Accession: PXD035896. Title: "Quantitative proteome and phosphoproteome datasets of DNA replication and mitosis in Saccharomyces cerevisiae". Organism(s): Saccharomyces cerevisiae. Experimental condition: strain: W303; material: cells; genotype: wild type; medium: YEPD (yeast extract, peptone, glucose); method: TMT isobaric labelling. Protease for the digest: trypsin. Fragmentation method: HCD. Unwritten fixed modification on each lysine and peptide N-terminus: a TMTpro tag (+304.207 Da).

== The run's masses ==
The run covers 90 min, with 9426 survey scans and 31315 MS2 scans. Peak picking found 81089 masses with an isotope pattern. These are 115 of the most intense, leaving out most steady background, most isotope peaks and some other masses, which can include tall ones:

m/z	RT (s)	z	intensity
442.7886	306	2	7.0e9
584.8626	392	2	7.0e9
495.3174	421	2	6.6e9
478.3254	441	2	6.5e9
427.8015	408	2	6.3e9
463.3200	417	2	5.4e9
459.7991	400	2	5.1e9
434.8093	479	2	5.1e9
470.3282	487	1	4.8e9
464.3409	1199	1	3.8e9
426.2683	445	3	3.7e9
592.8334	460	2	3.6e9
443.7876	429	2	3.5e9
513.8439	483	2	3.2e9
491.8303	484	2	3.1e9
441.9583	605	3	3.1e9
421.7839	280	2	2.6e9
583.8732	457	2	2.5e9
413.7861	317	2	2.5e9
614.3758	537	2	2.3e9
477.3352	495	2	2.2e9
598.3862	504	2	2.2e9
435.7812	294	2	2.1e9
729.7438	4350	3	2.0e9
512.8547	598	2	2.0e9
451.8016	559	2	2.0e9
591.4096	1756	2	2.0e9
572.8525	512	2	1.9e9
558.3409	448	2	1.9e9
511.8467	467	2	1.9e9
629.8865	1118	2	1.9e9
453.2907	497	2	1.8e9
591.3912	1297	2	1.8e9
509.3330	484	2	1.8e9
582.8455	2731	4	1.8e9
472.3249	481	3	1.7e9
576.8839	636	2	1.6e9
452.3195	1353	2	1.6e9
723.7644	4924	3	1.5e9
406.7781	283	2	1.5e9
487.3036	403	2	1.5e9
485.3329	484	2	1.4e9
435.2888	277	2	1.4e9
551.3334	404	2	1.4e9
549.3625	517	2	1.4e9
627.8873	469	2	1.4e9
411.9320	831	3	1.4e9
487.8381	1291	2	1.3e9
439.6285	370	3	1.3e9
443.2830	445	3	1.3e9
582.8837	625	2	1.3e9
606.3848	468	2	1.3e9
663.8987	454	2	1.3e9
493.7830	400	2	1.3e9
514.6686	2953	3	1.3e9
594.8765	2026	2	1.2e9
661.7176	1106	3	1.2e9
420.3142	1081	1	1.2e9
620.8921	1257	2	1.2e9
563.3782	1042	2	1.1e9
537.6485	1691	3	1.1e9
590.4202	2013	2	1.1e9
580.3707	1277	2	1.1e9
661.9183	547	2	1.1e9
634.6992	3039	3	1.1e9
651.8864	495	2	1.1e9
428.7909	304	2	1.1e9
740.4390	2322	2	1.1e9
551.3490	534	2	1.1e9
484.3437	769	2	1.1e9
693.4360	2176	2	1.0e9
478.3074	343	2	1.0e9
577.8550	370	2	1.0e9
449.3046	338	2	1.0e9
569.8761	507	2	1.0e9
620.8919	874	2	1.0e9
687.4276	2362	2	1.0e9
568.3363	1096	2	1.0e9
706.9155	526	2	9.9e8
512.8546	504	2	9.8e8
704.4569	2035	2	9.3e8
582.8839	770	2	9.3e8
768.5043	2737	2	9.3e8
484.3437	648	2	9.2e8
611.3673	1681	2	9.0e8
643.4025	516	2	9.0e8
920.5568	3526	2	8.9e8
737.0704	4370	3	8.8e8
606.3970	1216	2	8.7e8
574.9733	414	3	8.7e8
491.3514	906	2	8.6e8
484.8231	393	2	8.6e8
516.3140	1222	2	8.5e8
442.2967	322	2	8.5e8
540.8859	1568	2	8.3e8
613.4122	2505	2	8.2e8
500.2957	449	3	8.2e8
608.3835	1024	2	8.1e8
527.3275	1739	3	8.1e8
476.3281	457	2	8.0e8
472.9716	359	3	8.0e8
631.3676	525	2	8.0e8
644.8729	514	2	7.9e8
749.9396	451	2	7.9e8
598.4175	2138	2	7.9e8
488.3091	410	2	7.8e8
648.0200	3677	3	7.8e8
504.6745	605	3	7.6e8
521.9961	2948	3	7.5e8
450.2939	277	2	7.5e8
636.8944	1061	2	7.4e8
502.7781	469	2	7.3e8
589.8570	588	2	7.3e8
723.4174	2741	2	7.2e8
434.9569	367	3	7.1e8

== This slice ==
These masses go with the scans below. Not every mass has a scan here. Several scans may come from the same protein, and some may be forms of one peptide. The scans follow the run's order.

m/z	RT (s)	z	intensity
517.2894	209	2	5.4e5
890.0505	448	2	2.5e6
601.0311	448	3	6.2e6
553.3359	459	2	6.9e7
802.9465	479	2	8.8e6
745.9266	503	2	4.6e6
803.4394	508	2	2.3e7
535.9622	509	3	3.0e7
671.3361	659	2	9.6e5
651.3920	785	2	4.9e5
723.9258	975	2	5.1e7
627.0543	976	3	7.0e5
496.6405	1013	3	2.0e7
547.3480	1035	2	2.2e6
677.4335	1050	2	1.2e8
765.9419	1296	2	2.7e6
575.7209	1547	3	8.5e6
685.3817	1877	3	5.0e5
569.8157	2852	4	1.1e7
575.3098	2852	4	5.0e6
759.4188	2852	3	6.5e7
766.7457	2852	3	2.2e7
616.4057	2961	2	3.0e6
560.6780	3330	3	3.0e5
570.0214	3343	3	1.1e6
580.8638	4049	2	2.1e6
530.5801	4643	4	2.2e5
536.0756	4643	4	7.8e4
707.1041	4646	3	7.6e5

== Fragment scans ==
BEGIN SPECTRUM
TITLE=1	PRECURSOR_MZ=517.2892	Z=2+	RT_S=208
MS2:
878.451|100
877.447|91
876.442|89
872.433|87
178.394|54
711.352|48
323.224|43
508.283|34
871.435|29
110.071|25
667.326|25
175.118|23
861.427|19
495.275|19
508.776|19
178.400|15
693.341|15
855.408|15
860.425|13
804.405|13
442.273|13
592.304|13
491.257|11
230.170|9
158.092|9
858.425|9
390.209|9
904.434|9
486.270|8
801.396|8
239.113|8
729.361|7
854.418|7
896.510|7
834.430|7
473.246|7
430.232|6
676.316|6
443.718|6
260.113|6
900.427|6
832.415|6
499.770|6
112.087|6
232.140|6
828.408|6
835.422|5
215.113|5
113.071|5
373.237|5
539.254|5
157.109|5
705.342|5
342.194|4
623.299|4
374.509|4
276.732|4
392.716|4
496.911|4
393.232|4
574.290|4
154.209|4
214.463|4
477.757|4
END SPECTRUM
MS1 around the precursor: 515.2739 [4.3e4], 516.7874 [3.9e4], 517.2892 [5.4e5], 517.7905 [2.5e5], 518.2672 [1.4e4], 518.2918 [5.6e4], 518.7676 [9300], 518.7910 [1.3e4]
Candidate: HTTGTGR, probability 0.75; else something else, probability 0.25
Source protein: Large ribosomal subunit protein eL37A (RPL37A, P49166) (or a close relative), if the peptide is right
Annotation: 110.071 = immonium H | 112.087 = immonium R-NH3 | 157.109 = y1-H2O | 158.092 = y1-NH3 | 175.118 = y1 | 215.113 = y2-NH3 | 232.140 = y2 | 342.194 = b4-H2O++ | 390.209 = y4 | 392.716 = b5-H2O++ | 430.232 = b6++ | 442.273 = b1 | 473.246 = y5-H2O | 491.257 = y5 | 508.283 = p-H2O++ | 508.776 = p-NH3++ | 574.290 = y6-H2O | 592.304 = y6

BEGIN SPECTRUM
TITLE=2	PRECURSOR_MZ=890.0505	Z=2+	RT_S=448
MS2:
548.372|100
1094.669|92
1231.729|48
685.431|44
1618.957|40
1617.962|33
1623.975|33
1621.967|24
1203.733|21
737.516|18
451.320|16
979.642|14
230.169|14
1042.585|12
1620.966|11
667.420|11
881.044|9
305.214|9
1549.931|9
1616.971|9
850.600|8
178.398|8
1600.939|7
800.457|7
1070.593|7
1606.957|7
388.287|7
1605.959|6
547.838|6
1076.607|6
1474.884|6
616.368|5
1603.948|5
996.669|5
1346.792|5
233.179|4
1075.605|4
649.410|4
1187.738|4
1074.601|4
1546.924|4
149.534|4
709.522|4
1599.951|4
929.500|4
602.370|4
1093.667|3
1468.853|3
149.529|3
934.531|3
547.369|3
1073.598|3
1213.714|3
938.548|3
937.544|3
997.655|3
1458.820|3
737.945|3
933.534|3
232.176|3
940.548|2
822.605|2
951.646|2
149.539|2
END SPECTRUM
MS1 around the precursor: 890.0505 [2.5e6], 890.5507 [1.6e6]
Candidate: KLEDHPK, probability 0.99
Source protein: Elongation factor 1-alpha (TEF1, P02994)
Annotation: 305.214 = cleaved tag | 451.320 = y1 | 547.838 = b4++ | 548.372 = y2 | 616.368 = b5++ | 667.420 = y3-H2O | 685.431 = y3 | 709.522 = a1 | 737.516 = b1 | 800.457 = y4 | 822.605 = a2 | 850.600 = b2 | 881.044 = p-H2O++ | 929.500 = y5 | 951.646 = a3 | 979.642 = b3 | 1042.585 = y6 | 1094.669 = b4 | 1203.733 = a5 | 1213.714 = b5-H2O | 1231.729 = b5

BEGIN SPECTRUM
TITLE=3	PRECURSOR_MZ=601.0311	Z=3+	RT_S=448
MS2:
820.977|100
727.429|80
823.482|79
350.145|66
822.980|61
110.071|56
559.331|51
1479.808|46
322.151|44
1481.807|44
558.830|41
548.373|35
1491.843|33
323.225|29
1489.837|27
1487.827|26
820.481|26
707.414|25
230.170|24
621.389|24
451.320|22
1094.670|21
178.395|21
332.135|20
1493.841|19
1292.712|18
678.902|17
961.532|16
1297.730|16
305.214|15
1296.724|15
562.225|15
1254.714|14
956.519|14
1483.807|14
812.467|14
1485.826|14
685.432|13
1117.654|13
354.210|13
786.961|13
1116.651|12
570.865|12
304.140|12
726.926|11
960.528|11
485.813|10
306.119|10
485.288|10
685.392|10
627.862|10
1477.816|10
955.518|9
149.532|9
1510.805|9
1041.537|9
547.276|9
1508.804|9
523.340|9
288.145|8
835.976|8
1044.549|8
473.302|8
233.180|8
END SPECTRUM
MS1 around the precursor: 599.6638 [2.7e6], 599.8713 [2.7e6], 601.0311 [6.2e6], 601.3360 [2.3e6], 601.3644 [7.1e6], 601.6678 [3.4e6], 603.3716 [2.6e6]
Candidate: KLEDHPK and a sodium ion in place of a proton (+21.982 Da), position not fixed by the fragments, probability 0.25; else something else, probability 0.75
Source protein: Elongation factor 1-alpha (TEF1, P02994), if the peptide is right
Annotation: 110.071 = immonium H | 305.214 = cleaved tag | 451.320 = y1 | 548.373 = y2 | 558.830 = b4++ | 559.331 = b4++ isotope | 685.432 = y3 | 1116.651 = b4 | 1117.654 = b4 isotope

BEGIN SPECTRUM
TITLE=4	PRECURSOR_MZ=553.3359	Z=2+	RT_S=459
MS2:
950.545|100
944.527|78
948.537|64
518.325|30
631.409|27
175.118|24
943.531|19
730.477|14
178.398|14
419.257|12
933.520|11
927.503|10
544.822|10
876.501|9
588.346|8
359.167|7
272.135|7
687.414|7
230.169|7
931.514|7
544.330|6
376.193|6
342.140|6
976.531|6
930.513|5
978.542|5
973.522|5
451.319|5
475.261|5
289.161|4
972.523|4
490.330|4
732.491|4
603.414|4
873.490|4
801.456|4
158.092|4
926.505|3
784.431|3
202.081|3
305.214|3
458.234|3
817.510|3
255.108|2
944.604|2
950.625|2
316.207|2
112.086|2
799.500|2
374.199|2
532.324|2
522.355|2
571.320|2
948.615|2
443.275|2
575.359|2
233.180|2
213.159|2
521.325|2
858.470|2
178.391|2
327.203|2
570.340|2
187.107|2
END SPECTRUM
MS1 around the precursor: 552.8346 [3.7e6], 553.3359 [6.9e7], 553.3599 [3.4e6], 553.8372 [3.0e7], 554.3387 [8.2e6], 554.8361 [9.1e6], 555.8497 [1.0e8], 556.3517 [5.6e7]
Candidate: NVIVSNR, probability 0.99
Source protein: Large ribosomal subunit protein uL10 (RPP0, P05317)
Annotation: 112.086 = immonium R-NH3 | 158.092 = y1-NH3 | 175.118 = y1 | 272.135 = y2-NH3 | 289.161 = y2 | 305.214 = cleaved tag | 359.167 = y3-NH3 | 376.193 = y3 | 419.257 = b1 | 458.234 = y4-NH3 | 475.261 = y4 | 490.330 = a2 | 518.325 = b2 | 544.330 = p-H2O++ | 544.822 = p-NH3++ | 570.340 = y5-H2O | 571.320 = y5-NH3 | 588.346 = y5 | 603.414 = a3 | 631.409 = b3 | 687.414 = y6 | 730.477 = b4 | 799.500 = b5-H2O | 817.510 = b5

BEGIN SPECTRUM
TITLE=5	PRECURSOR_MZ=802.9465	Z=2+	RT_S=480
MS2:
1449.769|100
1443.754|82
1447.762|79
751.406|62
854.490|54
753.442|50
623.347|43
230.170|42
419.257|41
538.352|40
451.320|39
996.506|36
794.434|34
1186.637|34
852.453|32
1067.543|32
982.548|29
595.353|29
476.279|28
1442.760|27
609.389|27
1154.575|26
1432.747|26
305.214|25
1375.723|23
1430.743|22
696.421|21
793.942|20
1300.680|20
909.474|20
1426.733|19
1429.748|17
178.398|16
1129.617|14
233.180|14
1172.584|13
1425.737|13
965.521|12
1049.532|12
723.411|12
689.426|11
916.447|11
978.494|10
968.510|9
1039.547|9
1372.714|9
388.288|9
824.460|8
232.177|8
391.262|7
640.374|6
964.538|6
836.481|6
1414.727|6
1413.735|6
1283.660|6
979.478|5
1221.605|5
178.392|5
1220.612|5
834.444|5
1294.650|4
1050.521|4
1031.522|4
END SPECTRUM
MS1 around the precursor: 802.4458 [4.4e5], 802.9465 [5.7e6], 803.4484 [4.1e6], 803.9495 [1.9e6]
Candidate: NGFQTGSASK, probability 0.99
Source protein: Large ribosomal subunit protein eL37A (RPL37A, P49166)
Annotation: 305.214 = cleaved tag | 391.262 = a1 | 419.257 = b1 | 451.320 = y1 | 476.279 = b2 | 538.352 = y2 | 595.353 = a3 | 609.389 = y3 | 623.347 = b3 | 696.421 = y4 | 723.411 = a4 | 751.406 = b4 | 753.442 = y5 | 793.942 = p-H2O++ | 794.434 = p-NH3++ | 824.460 = a5 | 834.444 = b5-H2O | 836.481 = y6-H2O | 852.453 = b5 | 854.490 = y6 | 909.474 = b6 | 964.538 = y7-H2O | 965.521 = y7-NH3 | 968.510 = a7 | 978.494 = b7-H2O | 979.478 = b7-NH3 | 982.548 = y7 | 996.506 = b7 | 1039.547 = a8 | 1049.532 = b8-H2O | 1050.521 = b8-NH3 | 1067.543 = b8 | 1129.617 = y8 | 1154.575 = b9 | 1186.637 = y9

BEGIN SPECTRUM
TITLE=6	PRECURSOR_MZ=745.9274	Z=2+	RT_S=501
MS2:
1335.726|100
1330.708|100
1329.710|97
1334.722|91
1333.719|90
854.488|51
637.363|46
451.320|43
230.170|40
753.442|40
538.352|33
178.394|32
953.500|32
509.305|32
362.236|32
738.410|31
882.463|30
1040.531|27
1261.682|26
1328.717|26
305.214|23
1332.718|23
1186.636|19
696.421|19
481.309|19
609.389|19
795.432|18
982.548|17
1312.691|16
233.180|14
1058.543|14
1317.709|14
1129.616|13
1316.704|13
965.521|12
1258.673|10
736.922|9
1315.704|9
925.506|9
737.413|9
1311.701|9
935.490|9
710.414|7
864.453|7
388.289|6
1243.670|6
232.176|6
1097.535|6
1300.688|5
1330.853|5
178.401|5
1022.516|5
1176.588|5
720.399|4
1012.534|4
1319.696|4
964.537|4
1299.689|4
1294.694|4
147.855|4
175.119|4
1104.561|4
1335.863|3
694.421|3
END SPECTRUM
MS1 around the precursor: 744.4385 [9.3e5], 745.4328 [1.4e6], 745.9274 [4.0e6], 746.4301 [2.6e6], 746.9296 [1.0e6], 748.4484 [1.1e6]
Compared with scan 5, this peptide measures about 114.04 Da lighter. The peaks in common include scan 5's y1, y2, y3, y4, y5, y6, y7 and y8. Shifted by that mass: scan 5's b2 to 362.236 (b1 here), b3 to 509.305 (b2 here), b4 to 637.363 (b3 here), b5 to 738.410 (b4 here), b6 to 795.432 (b5 here).
Candidate: GFQTGSASK, probability 0.99
Source protein: Large ribosomal subunit protein eL37A (RPL37A, P49166)
Annotation: 305.214 = cleaved tag | 362.236 = b1 | 451.320 = y1 | 481.309 = a2 | 509.305 = b2 | 538.352 = y2 | 609.389 = y3 | 637.363 = b3 | 696.421 = y4 | 710.414 = a4 | 720.399 = b4-H2O | 736.922 = p-H2O++ | 737.413 = p-NH3++ | 738.410 = b4 | 753.442 = y5 | 795.432 = b5 | 854.488 = y6 | 864.453 = b6-H2O | 882.463 = b6 | 925.506 = a7 | 935.490 = b7-H2O | 953.500 = b7 | 964.537 = y7-H2O | 965.521 = y7-NH3 | 982.548 = y7 | 1012.534 = a8 | 1022.516 = b8-H2O | 1040.531 = b8 | 1129.616 = y8

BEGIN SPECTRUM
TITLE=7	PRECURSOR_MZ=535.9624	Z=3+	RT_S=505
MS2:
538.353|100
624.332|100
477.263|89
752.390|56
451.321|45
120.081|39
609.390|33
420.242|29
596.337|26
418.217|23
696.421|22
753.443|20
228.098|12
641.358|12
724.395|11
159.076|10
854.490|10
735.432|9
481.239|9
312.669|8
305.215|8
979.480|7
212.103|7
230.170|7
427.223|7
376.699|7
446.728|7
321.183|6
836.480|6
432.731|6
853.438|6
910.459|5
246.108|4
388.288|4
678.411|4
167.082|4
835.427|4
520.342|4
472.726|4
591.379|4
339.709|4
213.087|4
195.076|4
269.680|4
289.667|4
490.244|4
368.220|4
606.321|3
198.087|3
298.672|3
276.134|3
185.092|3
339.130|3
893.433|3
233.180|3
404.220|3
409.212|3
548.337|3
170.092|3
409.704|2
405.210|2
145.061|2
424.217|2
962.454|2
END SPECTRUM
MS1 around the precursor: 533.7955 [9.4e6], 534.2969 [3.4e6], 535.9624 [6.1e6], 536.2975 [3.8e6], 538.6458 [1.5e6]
Against scan 5, this peptide measures about 0.99 Da heavier. Shared peaks include that scan's y1, y2, y3, y4, y5 and y6. Moved by the same mass: scan 5's b1 to 420.242, b2 to 477.263, b3 to 624.332, b4 to 752.390, b5 to 853.438.
Candidate: N[+0.9840]GFQTGSASK, probability 0.99
Source protein: Large ribosomal subunit protein eL37A (RPL37A, P49166)
Annotation: 120.081 = immonium F | 145.061 = int. GS | 159.076 = int. TG | 228.098 = int. TGS-H2O | 246.108 = int. TGS | 269.680 = y2++ | 276.134 = int. FQ | 305.215 = cleaved tag | 339.709 = y4-H2O++ | 368.220 = y5-H2O++ | 420.242 = b1 | 451.321 = y1 | 477.263 = b2 | 520.342 = y2-H2O | 538.353 = y2 | 591.379 = y3-H2O | 596.337 = a3 | 606.321 = b3-H2O | 609.390 = y3 | 624.332 = b3 | 678.411 = y4-H2O | 696.421 = y4 | 724.395 = a4 | 735.432 = y5-H2O | 752.390 = b4 | 753.443 = y5 | 835.427 = b5-H2O | 836.480 = y6-H2O | 853.438 = b5 | 854.490 = y6 | 893.433 = b6-NH3 | 910.459 = b6 | 979.480 = b7-H2O

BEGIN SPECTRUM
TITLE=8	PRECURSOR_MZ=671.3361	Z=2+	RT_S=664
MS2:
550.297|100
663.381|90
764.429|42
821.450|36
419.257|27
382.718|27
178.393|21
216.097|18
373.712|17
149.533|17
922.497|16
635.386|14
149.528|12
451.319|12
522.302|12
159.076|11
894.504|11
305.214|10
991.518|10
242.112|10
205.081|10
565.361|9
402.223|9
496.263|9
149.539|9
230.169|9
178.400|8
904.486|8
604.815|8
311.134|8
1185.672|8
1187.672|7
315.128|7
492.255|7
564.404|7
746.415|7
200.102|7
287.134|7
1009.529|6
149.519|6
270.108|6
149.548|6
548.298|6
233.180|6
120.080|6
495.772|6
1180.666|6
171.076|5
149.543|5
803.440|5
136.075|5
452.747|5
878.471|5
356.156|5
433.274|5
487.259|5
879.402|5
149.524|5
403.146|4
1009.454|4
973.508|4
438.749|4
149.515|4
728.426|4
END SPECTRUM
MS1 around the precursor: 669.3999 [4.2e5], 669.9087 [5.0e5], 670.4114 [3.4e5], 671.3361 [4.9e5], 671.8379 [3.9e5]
Candidate: NMITGTSQAD, probability 0.99
Source protein: Elongation factor 1-alpha (TEF1, P02994)
Annotation: 159.076 = int. TG | 200.102 = int. QA | 205.081 = y2 | 216.097 = int. SQ | 287.134 = int. SQA | 305.214 = cleaved tag | 315.128 = y3-H2O | 403.146 = y4-NH3 | 419.257 = b1 | 522.302 = a2 | 550.297 = b2 | 635.386 = a3 | 663.381 = b3 | 746.415 = b4-H2O | 764.429 = b4 | 803.440 = b5-H2O | 821.450 = b5 | 894.504 = a6 | 904.486 = b6-H2O | 922.497 = b6 | 991.518 = b7-H2O | 1009.529 = b7

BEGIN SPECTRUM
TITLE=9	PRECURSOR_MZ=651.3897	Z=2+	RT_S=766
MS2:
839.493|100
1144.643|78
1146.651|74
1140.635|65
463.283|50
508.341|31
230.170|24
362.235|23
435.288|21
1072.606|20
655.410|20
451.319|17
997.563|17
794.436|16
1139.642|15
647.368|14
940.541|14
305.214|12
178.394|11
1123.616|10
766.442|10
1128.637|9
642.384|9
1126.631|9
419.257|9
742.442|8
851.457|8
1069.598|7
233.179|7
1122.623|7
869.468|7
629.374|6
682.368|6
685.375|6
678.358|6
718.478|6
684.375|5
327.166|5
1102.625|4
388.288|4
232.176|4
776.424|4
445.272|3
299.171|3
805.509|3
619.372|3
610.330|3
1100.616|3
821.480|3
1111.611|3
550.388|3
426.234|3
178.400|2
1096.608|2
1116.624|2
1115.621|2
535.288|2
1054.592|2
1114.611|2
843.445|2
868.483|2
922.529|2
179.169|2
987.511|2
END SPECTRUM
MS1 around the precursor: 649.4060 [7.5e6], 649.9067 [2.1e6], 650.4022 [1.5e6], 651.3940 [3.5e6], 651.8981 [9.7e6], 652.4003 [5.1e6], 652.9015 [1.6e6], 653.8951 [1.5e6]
Candidate: GTPSFGK, probability 0.99
Source protein: Large ribosomal subunit protein eL37A (RPL37A, P49166) (or a close relative)
Annotation: 305.214 = cleaved tag | 362.235 = b1 | 435.288 = a2 | 445.272 = b2-H2O | 451.319 = y1 | 463.283 = b2 | 508.341 = y2 | 619.372 = a4 | 642.384 = p-H2O++ | 647.368 = b4 | 655.410 = y3 | 742.442 = y4 | 766.442 = a5 | 776.424 = b5-H2O | 794.436 = b5 | 821.480 = y5-H2O | 839.493 = y5 | 851.457 = b6 | 922.529 = y6-H2O | 940.541 = y6

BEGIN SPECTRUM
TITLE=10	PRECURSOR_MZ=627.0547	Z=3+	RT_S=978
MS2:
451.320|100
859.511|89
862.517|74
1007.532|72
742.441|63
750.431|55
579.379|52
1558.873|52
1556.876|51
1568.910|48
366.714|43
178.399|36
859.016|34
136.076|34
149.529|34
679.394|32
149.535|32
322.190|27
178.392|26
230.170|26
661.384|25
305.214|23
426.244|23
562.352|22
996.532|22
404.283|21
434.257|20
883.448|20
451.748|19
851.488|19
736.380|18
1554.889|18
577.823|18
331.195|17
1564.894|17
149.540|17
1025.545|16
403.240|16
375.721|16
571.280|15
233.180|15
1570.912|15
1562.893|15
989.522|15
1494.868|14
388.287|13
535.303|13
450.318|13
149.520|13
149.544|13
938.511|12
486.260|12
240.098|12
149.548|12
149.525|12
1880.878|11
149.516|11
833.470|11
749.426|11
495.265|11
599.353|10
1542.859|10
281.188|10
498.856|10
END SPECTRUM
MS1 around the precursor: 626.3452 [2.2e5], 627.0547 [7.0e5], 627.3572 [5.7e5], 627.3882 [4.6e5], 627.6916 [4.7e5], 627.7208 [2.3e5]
Candidate: ETSNFIKK, probability 0.90
Source protein: Elongation factor 1-alpha (TEF1, P02994)
Annotation: 305.214 = cleaved tag | 434.257 = b1 | 451.320 = y1 | 498.856 = y3++ | 535.303 = b2 | 736.380 = b4 | 883.448 = b5 | 996.532 = b6

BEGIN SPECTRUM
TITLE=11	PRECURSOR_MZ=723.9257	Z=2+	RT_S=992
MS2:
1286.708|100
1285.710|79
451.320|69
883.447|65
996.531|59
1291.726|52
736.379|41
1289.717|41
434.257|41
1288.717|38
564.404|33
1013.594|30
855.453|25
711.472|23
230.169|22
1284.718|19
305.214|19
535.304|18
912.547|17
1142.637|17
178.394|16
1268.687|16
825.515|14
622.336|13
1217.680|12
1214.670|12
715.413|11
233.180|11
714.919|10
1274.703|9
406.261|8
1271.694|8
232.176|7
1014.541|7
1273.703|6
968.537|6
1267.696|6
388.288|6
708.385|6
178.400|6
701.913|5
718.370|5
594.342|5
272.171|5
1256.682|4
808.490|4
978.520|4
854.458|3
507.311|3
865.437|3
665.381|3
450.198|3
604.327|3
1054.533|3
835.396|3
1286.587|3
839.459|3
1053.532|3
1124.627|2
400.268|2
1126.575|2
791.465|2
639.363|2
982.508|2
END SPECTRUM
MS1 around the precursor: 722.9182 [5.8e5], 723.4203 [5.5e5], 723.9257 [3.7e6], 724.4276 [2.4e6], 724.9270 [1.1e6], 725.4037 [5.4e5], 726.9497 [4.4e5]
Relative to scan 10, the neutral mass is about 432.31 Da lighter. Shared peaks include that scan's b1, b2, b4, b5, b6 and y1.
Candidate: ETSNFIK, probability 0.99
Source protein: Elongation factor 1-alpha (TEF1, P02994)
Annotation: 305.214 = cleaved tag | 406.261 = a1 | 434.257 = b1 | 450.198 = int. TSNF | 451.320 = y1 | 535.304 = b2 | 564.404 = y2 | 594.342 = a3 | 604.327 = b3-H2O | 622.336 = b3 | 708.385 = a4 | 711.472 = y3 | 714.919 = p-H2O++ | 715.413 = p-NH3++ | 718.370 = b4-H2O | 736.379 = b4 | 808.490 = y4-NH3 | 825.515 = y4 | 855.453 = a5 | 865.437 = b5-H2O | 883.447 = b5 | 912.547 = y5 | 968.537 = a6 | 978.520 = b6-H2O | 996.531 = b6 | 1013.594 = y6

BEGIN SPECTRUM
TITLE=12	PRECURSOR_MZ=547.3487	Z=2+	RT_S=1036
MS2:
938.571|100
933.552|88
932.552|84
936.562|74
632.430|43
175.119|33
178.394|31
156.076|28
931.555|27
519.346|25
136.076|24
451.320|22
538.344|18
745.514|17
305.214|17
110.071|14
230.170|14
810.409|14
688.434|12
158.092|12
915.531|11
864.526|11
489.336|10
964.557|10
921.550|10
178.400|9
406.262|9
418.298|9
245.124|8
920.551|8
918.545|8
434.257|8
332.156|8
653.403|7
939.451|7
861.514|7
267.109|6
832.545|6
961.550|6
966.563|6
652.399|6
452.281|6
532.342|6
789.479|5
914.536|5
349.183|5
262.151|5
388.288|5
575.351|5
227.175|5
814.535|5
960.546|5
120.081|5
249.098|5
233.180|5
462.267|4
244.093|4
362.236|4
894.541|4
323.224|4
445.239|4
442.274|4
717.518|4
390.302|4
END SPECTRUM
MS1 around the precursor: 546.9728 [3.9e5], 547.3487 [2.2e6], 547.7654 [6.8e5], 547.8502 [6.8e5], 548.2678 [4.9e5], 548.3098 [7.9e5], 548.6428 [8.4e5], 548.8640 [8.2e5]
Candidate: TLLISSR, probability 0.99
Source protein: Ribosome biogenesis protein BRX1 (BRX1, Q08235)
Annotation: 158.092 = y1-NH3 | 175.119 = y1 | 245.124 = y2-NH3 | 262.151 = y2 | 305.214 = cleaved tag | 332.156 = y3-NH3 | 349.183 = y3 | 406.262 = b1 | 445.239 = y4-NH3 | 462.267 = y4 | 519.346 = b2 | 538.344 = p-H2O++ | 575.351 = y5 | 632.430 = b3 | 688.434 = y6 | 717.518 = a4 | 745.514 = b4 | 814.535 = b5-H2O | 832.545 = b5

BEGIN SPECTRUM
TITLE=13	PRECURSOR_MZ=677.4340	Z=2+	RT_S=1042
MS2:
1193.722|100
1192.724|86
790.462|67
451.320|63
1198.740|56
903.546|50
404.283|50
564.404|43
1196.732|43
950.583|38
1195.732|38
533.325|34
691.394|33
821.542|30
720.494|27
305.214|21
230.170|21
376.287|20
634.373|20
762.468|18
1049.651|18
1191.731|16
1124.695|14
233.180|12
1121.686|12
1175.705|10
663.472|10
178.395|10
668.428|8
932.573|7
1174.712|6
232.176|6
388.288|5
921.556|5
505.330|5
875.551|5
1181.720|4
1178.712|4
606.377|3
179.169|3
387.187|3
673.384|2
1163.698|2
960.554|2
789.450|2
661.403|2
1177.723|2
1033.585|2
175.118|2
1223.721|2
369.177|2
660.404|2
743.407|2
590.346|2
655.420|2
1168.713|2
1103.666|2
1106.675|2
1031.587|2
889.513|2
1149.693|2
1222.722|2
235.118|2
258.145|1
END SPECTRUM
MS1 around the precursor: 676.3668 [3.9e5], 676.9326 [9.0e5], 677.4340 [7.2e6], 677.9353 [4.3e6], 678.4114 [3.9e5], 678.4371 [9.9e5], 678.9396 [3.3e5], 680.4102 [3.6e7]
Candidate: VETGVIK, probability 0.99
Source protein: Elongation factor 1-alpha (TEF1, P02994)
Annotation: 258.145 = int. TGV | 305.214 = cleaved tag | 376.287 = a1 | 387.187 = int. ETGV | 404.283 = b1 | 451.320 = y1 | 505.330 = a2 | 533.325 = b2 | 564.404 = y2 | 606.377 = a3 | 634.373 = b3 | 663.472 = y3 | 668.428 = p-H2O++ | 673.384 = b4-H2O | 691.394 = b4 | 720.494 = y4 | 762.468 = a5 | 790.462 = b5 | 821.542 = y5 | 875.551 = a6 | 903.546 = b6 | 932.573 = y6-H2O | 950.583 = y6

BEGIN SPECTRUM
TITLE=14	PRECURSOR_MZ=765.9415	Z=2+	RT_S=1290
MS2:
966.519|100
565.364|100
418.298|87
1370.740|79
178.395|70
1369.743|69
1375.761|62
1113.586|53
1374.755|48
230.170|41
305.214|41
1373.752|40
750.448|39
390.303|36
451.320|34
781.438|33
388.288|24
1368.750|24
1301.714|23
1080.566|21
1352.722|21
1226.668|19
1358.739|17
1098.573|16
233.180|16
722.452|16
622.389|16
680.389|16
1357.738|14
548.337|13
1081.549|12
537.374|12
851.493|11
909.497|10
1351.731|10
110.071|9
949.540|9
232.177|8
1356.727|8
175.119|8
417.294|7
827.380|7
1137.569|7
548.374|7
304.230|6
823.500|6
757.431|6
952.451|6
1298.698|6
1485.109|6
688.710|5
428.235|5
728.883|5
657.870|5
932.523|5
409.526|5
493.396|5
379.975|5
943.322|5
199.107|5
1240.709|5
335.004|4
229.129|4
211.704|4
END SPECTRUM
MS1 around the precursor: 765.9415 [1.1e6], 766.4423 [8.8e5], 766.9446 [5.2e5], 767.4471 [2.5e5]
Candidate: LFGQTDNK, probability 0.99
Source protein: Pyridoxamine 5'-phosphate oxidase homolog (YPR172W, Q06608)
Annotation: 305.214 = cleaved tag | 390.303 = a1 | 418.298 = b1 | 451.320 = y1 | 537.374 = a2 | 548.337 = y2-NH3 | 565.364 = b2 | 622.389 = b3 | 680.389 = y3 | 722.452 = a4 | 750.448 = b4 | 757.431 = p-NH3++ | 781.438 = y4 | 823.500 = a5 | 851.493 = b5 | 909.497 = y5 | 966.519 = b6 | 1080.566 = b7 | 1113.586 = y7

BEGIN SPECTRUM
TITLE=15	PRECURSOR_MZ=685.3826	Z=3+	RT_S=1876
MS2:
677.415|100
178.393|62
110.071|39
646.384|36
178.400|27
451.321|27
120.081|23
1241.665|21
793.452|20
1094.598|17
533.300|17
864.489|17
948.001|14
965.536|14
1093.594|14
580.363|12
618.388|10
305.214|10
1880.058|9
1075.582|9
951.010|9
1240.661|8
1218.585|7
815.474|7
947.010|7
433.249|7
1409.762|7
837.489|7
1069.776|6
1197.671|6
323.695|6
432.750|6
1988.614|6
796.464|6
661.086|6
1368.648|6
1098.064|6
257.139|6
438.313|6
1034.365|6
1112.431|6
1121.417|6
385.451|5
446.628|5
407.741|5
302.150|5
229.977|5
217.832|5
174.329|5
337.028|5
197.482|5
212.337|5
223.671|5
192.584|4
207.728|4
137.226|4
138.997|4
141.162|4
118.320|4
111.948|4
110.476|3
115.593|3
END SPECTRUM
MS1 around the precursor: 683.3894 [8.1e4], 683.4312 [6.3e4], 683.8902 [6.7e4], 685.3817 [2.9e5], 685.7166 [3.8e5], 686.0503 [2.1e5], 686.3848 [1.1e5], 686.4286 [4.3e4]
Candidate: NNIFATQFHPEK, probability 0.99
Source protein: Imidazole glycerol phosphate synthase hisHF (HIS7, P33734)
Annotation: 110.071 = immonium H | 120.081 = immonium F | 305.214 = cleaved tag | 407.741 = y4++ | 451.321 = y1 | 533.300 = b2 | 580.363 = y2 | 618.388 = a3 | 646.384 = b3 | 677.415 = y3 | 793.452 = b4 | 796.464 = y4-H2O | 864.489 = b5 | 965.536 = b6 | 1075.582 = b7-H2O | 1093.594 = b7 | 1094.598 = b7 isotope | 1240.661 = b8

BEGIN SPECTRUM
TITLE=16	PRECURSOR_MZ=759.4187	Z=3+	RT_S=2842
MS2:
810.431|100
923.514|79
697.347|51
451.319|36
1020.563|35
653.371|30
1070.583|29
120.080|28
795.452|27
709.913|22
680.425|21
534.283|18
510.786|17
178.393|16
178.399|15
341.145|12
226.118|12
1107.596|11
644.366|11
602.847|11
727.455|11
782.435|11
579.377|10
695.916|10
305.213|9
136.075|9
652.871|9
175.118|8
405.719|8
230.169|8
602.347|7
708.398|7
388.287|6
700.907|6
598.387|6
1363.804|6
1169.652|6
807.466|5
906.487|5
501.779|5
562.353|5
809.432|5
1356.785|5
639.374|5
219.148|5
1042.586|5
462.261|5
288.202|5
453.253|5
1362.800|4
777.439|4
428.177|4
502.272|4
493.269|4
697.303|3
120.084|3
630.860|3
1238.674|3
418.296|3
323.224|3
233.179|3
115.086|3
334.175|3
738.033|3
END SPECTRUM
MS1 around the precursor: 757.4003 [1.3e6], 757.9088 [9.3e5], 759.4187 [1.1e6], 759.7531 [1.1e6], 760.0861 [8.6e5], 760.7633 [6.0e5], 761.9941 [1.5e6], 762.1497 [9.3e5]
Candidate: NDYIIFVSPQDTQK, probability 0.99
Source protein: Pyridoxamine 5'-phosphate oxidase homolog (YPR172W, Q06608)
Annotation: 120.080 = immonium F | 136.075 = immonium Y | 226.118 = int. PQ | 305.213 = cleaved tag | 334.175 = int. FVS | 341.145 = int. PQD | 428.177 = int. SPQD | 451.319 = y1 | 453.253 = y5-H2O++ | 462.261 = y5++ | 501.779 = y6-H2O++ | 502.272 = y6-NH3++ | 510.786 = y6++ | 534.283 = b2 | 562.353 = y2-NH3 | 579.377 = y2 | 680.425 = y3 | 697.347 = b3 | 777.439 = y4-H2O | 782.435 = a4 | 795.452 = y4 | 810.431 = b4 | 906.487 = b5-NH3 | 923.514 = b5 | 1020.563 = y6 | 1042.586 = a6 | 1070.583 = b6 | 1107.596 = y7 | 1169.652 = b7 | 1238.674 = b8-H2O

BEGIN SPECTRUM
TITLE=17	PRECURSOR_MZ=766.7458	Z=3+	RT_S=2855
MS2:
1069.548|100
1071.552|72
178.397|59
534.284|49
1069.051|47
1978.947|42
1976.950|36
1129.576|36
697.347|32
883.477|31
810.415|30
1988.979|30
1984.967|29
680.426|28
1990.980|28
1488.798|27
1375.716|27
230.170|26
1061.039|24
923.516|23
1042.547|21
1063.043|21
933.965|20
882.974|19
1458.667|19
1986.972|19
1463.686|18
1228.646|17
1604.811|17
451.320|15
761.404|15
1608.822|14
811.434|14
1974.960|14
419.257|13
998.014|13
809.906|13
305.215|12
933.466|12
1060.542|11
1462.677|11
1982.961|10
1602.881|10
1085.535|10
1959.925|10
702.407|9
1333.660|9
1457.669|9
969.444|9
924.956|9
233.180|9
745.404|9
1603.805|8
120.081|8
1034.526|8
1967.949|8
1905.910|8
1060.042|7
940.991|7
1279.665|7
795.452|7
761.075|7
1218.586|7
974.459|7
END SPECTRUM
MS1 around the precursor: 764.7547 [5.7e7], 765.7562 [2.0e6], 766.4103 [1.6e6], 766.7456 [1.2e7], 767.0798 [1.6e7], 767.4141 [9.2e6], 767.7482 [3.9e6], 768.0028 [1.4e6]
Relative to scan 16, this peptide measures about 21.98 Da heavier. Shared peaks include that scan's b2, b3, b5, y1 and y3. Moved by the same mass: that scan's y6 to 1042.547, y7 to 1129.576.
Candidate: NDYIIFVSPQDTQK with a sodium ion in place of a proton (+21.982 Da) (unlocalised), probability 0.90
Source protein: Pyridoxamine 5'-phosphate oxidase homolog (YPR172W, Q06608)
Annotation: 120.081 = immonium F | 305.215 = cleaved tag | 419.257 = b1 | 451.320 = y1 | 534.284 = b2 | 680.426 = y3 | 697.347 = b3 | 761.075 = p-NH3+++ | 761.404 = p-NH3+++ isotope | 882.974 = y12++ | 883.477 = y12++ isotope | 923.516 = b5 | 1042.547 = y6 | 1129.576 = y7 | 1228.646 = y8 | 1375.716 = y9 | 1488.798 = y10

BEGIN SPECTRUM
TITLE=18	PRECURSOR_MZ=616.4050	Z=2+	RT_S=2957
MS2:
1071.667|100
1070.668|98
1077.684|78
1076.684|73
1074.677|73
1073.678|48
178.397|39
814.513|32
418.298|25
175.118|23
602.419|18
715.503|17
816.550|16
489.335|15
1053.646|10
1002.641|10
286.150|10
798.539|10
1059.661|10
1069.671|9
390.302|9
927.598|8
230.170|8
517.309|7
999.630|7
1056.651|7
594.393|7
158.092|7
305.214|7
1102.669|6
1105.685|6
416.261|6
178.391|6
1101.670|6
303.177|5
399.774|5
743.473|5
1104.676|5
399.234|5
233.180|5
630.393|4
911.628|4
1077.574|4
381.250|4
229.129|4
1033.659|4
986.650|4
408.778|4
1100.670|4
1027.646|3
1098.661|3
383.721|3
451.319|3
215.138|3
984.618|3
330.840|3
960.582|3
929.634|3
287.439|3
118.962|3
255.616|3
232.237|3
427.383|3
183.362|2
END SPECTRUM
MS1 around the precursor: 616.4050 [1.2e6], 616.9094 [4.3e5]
Candidate: IALLTIGAR, probability 0.99
Source protein: Small ribosomal subunit protein uS7 (RPS5, P26783)
Annotation: 158.092 = y1-NH3 | 175.118 = y1 | 229.129 = y2-NH3 | 286.150 = y3-NH3 | 303.177 = y3 | 305.214 = cleaved tag | 390.302 = a1 | 399.234 = y4-NH3 | 416.261 = y4 | 418.298 = b1 | 489.335 = b2 | 517.309 = y5 | 602.419 = b3 | 630.393 = y6 | 715.503 = b4 | 743.473 = y7 | 798.539 = b5-H2O | 814.513 = y8 | 816.550 = b5 | 911.628 = b6-H2O | 929.634 = b6 | 986.650 = b7

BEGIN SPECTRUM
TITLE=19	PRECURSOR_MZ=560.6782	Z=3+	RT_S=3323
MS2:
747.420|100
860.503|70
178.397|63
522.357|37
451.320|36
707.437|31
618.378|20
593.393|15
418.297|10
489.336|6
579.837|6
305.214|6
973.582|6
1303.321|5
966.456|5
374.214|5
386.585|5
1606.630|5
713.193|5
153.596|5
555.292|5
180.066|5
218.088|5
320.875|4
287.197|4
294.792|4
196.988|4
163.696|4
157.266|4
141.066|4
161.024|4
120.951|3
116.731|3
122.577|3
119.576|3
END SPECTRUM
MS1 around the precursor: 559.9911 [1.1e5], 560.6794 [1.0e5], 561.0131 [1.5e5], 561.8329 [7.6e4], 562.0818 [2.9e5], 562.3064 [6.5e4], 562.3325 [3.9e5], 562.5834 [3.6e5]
Candidate: LAEELINAAK, probability 0.99
Source protein: Small ribosomal subunit protein uS7 (RPS5, P26783)
Annotation: 305.214 = cleaved tag | 418.297 = b1 | 451.320 = y1 | 489.336 = b2 | 522.357 = y2 | 593.393 = y3 | 618.378 = b3 | 707.437 = y4 | 747.420 = b4 | 860.503 = b5 | 973.582 = b6

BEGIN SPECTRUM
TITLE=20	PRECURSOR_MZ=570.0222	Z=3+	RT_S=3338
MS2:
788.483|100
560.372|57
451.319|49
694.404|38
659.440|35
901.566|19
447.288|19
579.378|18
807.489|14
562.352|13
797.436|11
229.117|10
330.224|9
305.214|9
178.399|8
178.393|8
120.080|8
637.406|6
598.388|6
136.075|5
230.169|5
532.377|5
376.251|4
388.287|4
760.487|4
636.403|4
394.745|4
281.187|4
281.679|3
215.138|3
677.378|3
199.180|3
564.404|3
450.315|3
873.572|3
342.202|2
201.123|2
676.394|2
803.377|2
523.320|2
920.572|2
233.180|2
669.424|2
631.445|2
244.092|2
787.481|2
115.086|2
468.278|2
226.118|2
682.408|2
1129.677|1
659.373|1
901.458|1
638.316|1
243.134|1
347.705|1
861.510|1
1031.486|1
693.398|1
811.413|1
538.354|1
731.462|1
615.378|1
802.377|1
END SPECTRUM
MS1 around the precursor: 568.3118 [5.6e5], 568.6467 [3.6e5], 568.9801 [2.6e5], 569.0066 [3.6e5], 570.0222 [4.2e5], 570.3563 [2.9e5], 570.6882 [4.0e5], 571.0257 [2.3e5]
Candidate: not identified

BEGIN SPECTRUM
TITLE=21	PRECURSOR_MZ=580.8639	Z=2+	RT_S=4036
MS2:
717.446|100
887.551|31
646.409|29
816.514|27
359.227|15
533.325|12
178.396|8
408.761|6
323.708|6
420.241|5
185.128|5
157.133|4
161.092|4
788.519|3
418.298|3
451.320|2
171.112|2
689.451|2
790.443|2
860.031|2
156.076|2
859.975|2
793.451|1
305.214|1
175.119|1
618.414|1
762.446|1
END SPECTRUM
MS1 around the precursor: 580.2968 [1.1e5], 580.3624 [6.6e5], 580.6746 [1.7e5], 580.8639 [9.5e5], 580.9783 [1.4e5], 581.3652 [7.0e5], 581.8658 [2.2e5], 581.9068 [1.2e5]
Candidate: DLLAVAIAA, probability 0.99
Source protein: Large ribosomal subunit protein uL10 (RPP0, P05317)
Annotation: 157.133 = int. LA-CO | 161.092 = y2 | 171.112 = int. AV | 185.128 = int. LA | 305.214 = cleaved tag | 420.241 = b1 | 533.325 = b2 | 618.414 = a3 | 646.409 = b3 | 689.451 = a4 | 717.446 = b4 | 788.519 = a5 | 816.514 = b5 | 887.551 = b6

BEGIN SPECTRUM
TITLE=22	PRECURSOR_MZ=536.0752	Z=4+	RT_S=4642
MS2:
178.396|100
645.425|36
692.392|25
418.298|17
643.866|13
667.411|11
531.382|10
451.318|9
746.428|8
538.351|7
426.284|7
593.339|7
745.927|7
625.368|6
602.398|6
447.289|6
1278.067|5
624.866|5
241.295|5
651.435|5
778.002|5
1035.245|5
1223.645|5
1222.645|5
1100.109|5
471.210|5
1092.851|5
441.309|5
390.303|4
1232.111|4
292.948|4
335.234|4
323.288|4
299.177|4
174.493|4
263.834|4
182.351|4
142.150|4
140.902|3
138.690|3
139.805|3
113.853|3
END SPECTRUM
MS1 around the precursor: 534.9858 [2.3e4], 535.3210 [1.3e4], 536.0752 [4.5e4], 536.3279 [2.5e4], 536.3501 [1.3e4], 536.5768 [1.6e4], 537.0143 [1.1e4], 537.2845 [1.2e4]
Candidate: LLNLPTGVNLELSK with a sodium ion in place of a proton (+21.982 Da); the site is not settled, probability 0.90
Source protein: UBX domain-containing protein 4 (UBX4, P54730)
Annotation: 390.303 = a1 | 418.298 = b1 | 451.318 = y1 | 531.382 = b2 | 538.351 = y2 | 593.339 = y8++ | 643.866 = y9++ | 645.425 = b3 | 651.435 = y3 | 692.392 = y10++

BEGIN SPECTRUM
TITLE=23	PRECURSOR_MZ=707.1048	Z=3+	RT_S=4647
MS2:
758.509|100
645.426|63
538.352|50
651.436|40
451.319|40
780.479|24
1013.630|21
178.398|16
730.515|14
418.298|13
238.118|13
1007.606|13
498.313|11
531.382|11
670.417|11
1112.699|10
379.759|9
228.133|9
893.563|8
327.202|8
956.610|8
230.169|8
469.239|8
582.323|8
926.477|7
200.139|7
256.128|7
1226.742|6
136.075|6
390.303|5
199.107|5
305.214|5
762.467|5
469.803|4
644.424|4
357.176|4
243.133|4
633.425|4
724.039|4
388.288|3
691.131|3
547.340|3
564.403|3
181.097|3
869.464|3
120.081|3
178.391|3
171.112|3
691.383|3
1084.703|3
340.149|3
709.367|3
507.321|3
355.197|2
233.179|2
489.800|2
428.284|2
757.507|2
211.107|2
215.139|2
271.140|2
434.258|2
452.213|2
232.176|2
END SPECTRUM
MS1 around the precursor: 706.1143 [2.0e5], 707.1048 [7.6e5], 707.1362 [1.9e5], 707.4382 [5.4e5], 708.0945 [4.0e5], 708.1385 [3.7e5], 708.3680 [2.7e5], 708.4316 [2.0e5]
Relative to scan 22, the neutral mass is about 21.98 Da lighter. Shared peaks include that scan's b1, b2, b3, y1, y2 and y3.
Candidate: LLNLPTGVNLELSK, probability 0.99
Source protein: UBX domain-containing protein 4 (UBX4, P54730)
Annotation: 171.112 = int. PT-CO | 181.097 = int. PT-H2O | 199.107 = int. PT | 200.139 = int. LN-CO | 215.139 = int. LE-CO | 228.133 = int. LN | 238.118 = int. PTG-H2O | 243.133 = int. LE | 256.128 = int. PTG | 271.140 = int. GVN | 305.214 = cleaved tag | 327.202 = int. VNL | 355.197 = int. PTGV | 357.176 = int. NLE | 390.303 = a1 | 418.298 = b1 | 451.319 = y1 | 469.239 = int. PTGVN | 531.382 = b2 | 538.352 = y2 | 582.323 = int. PTGVNL | 633.425 = y3-H2O | 645.426 = b3 | 651.436 = y3 | 730.515 = a4 | 758.509 = b4 | 762.467 = y4-H2O | 780.479 = y4 | 893.563 = y5 | 956.610 = b6 | 1007.606 = y6 | 1013.630 = b7 | 1084.703 = a8 | 1112.699 = b8 | 1226.742 = b9

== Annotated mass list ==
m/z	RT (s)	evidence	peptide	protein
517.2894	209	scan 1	HTTGTGR (uncertain)	RPL37A (or a close relative), if the peptide is right
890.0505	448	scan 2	KLEDHPK	TEF1
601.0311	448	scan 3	KLEDHPK with a sodium ion in place of a proton (+21.982 Da); the site is not settled (only a guess)	TEF1, if the peptide is right
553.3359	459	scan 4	NVIVSNR	RPP0
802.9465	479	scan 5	NGFQTGSASK	RPL37A
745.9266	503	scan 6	GFQTGSASK	RPL37A
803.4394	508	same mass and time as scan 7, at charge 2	N[+0.9840]GFQTGSASK	RPL37A
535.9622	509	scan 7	N[+0.9840]GFQTGSASK	RPL37A
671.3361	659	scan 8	NMITGTSQAD	TEF1
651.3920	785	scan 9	GTPSFGK	RPL37A (or a close relative)
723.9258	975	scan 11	ETSNFIK	TEF1
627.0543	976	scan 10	ETSNFIKK	TEF1
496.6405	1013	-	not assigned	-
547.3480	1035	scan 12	TLLISSR	BRX1
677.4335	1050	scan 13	VETGVIK	TEF1
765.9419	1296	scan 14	LFGQTDNK	YPR172W
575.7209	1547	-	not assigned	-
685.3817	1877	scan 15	NNIFATQFHPEK	HIS7
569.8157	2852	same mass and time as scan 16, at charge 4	NDYIIFVSPQDTQK	YPR172W
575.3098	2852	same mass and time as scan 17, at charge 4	NDYIIFVSPQDTQK with a sodium ion in place of a proton (+21.982 Da) (unlocalised)	YPR172W
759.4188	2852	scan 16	NDYIIFVSPQDTQK	YPR172W
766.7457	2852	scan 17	NDYIIFVSPQDTQK with a sodium ion in place of a proton (+21.982 Da) (unlocalised)	YPR172W
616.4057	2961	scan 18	IALLTIGAR	RPS5
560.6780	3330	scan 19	LAEELINAAK	RPS5
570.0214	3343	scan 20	not assigned	-
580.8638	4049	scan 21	DLLAVAIAA	RPP0
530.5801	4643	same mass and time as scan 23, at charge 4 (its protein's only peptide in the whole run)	LLNLPTGVNLELSK	UBX4 (rests on one peptide)
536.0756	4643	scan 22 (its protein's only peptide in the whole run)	LLNLPTGVNLELSK, carrying a sodium ion in place of a proton (+21.982 Da) at an undetermined site	UBX4 (rests on one peptide)
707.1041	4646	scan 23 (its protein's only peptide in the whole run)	LLNLPTGVNLELSK	UBX4 (rests on one peptide)

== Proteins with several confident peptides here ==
- Scans 2, 8, 10, 11 and 13: 5 peptides of Elongation factor 1-alpha (TEF1, P02994). These scans cover residues 101-110, 171-178, 265-271 and 384-390 of its 458 residues. Scan 3 may belong here too.
- Scans 4 and 21: 2 peptides of Large ribosomal subunit protein uL10 (RPP0, P05317). These scans cover residues 98-104 and 245-253 of its 312 residues.
- Scans 5, 6, 7 and 9: 3 peptides of Large ribosomal subunit protein eL37A (RPL37A, P49166). These scans cover residues 4-10 and 76-85 of its 88 residues. 1 of the peptides could also come from a close relative. Scan 1 may belong here too.
- Scans 14, 16 and 17: 2 peptides of Pyridoxamine 5'-phosphate oxidase homolog (YPR172W, Q06608). These scans cover residues 47-68 of its 200 residues.
- Scans 18 and 19: 2 peptides of Small ribosomal subunit protein uS7 (RPS5, P26783). These scans cover residues 172-180 and 194-203 of its 225 residues.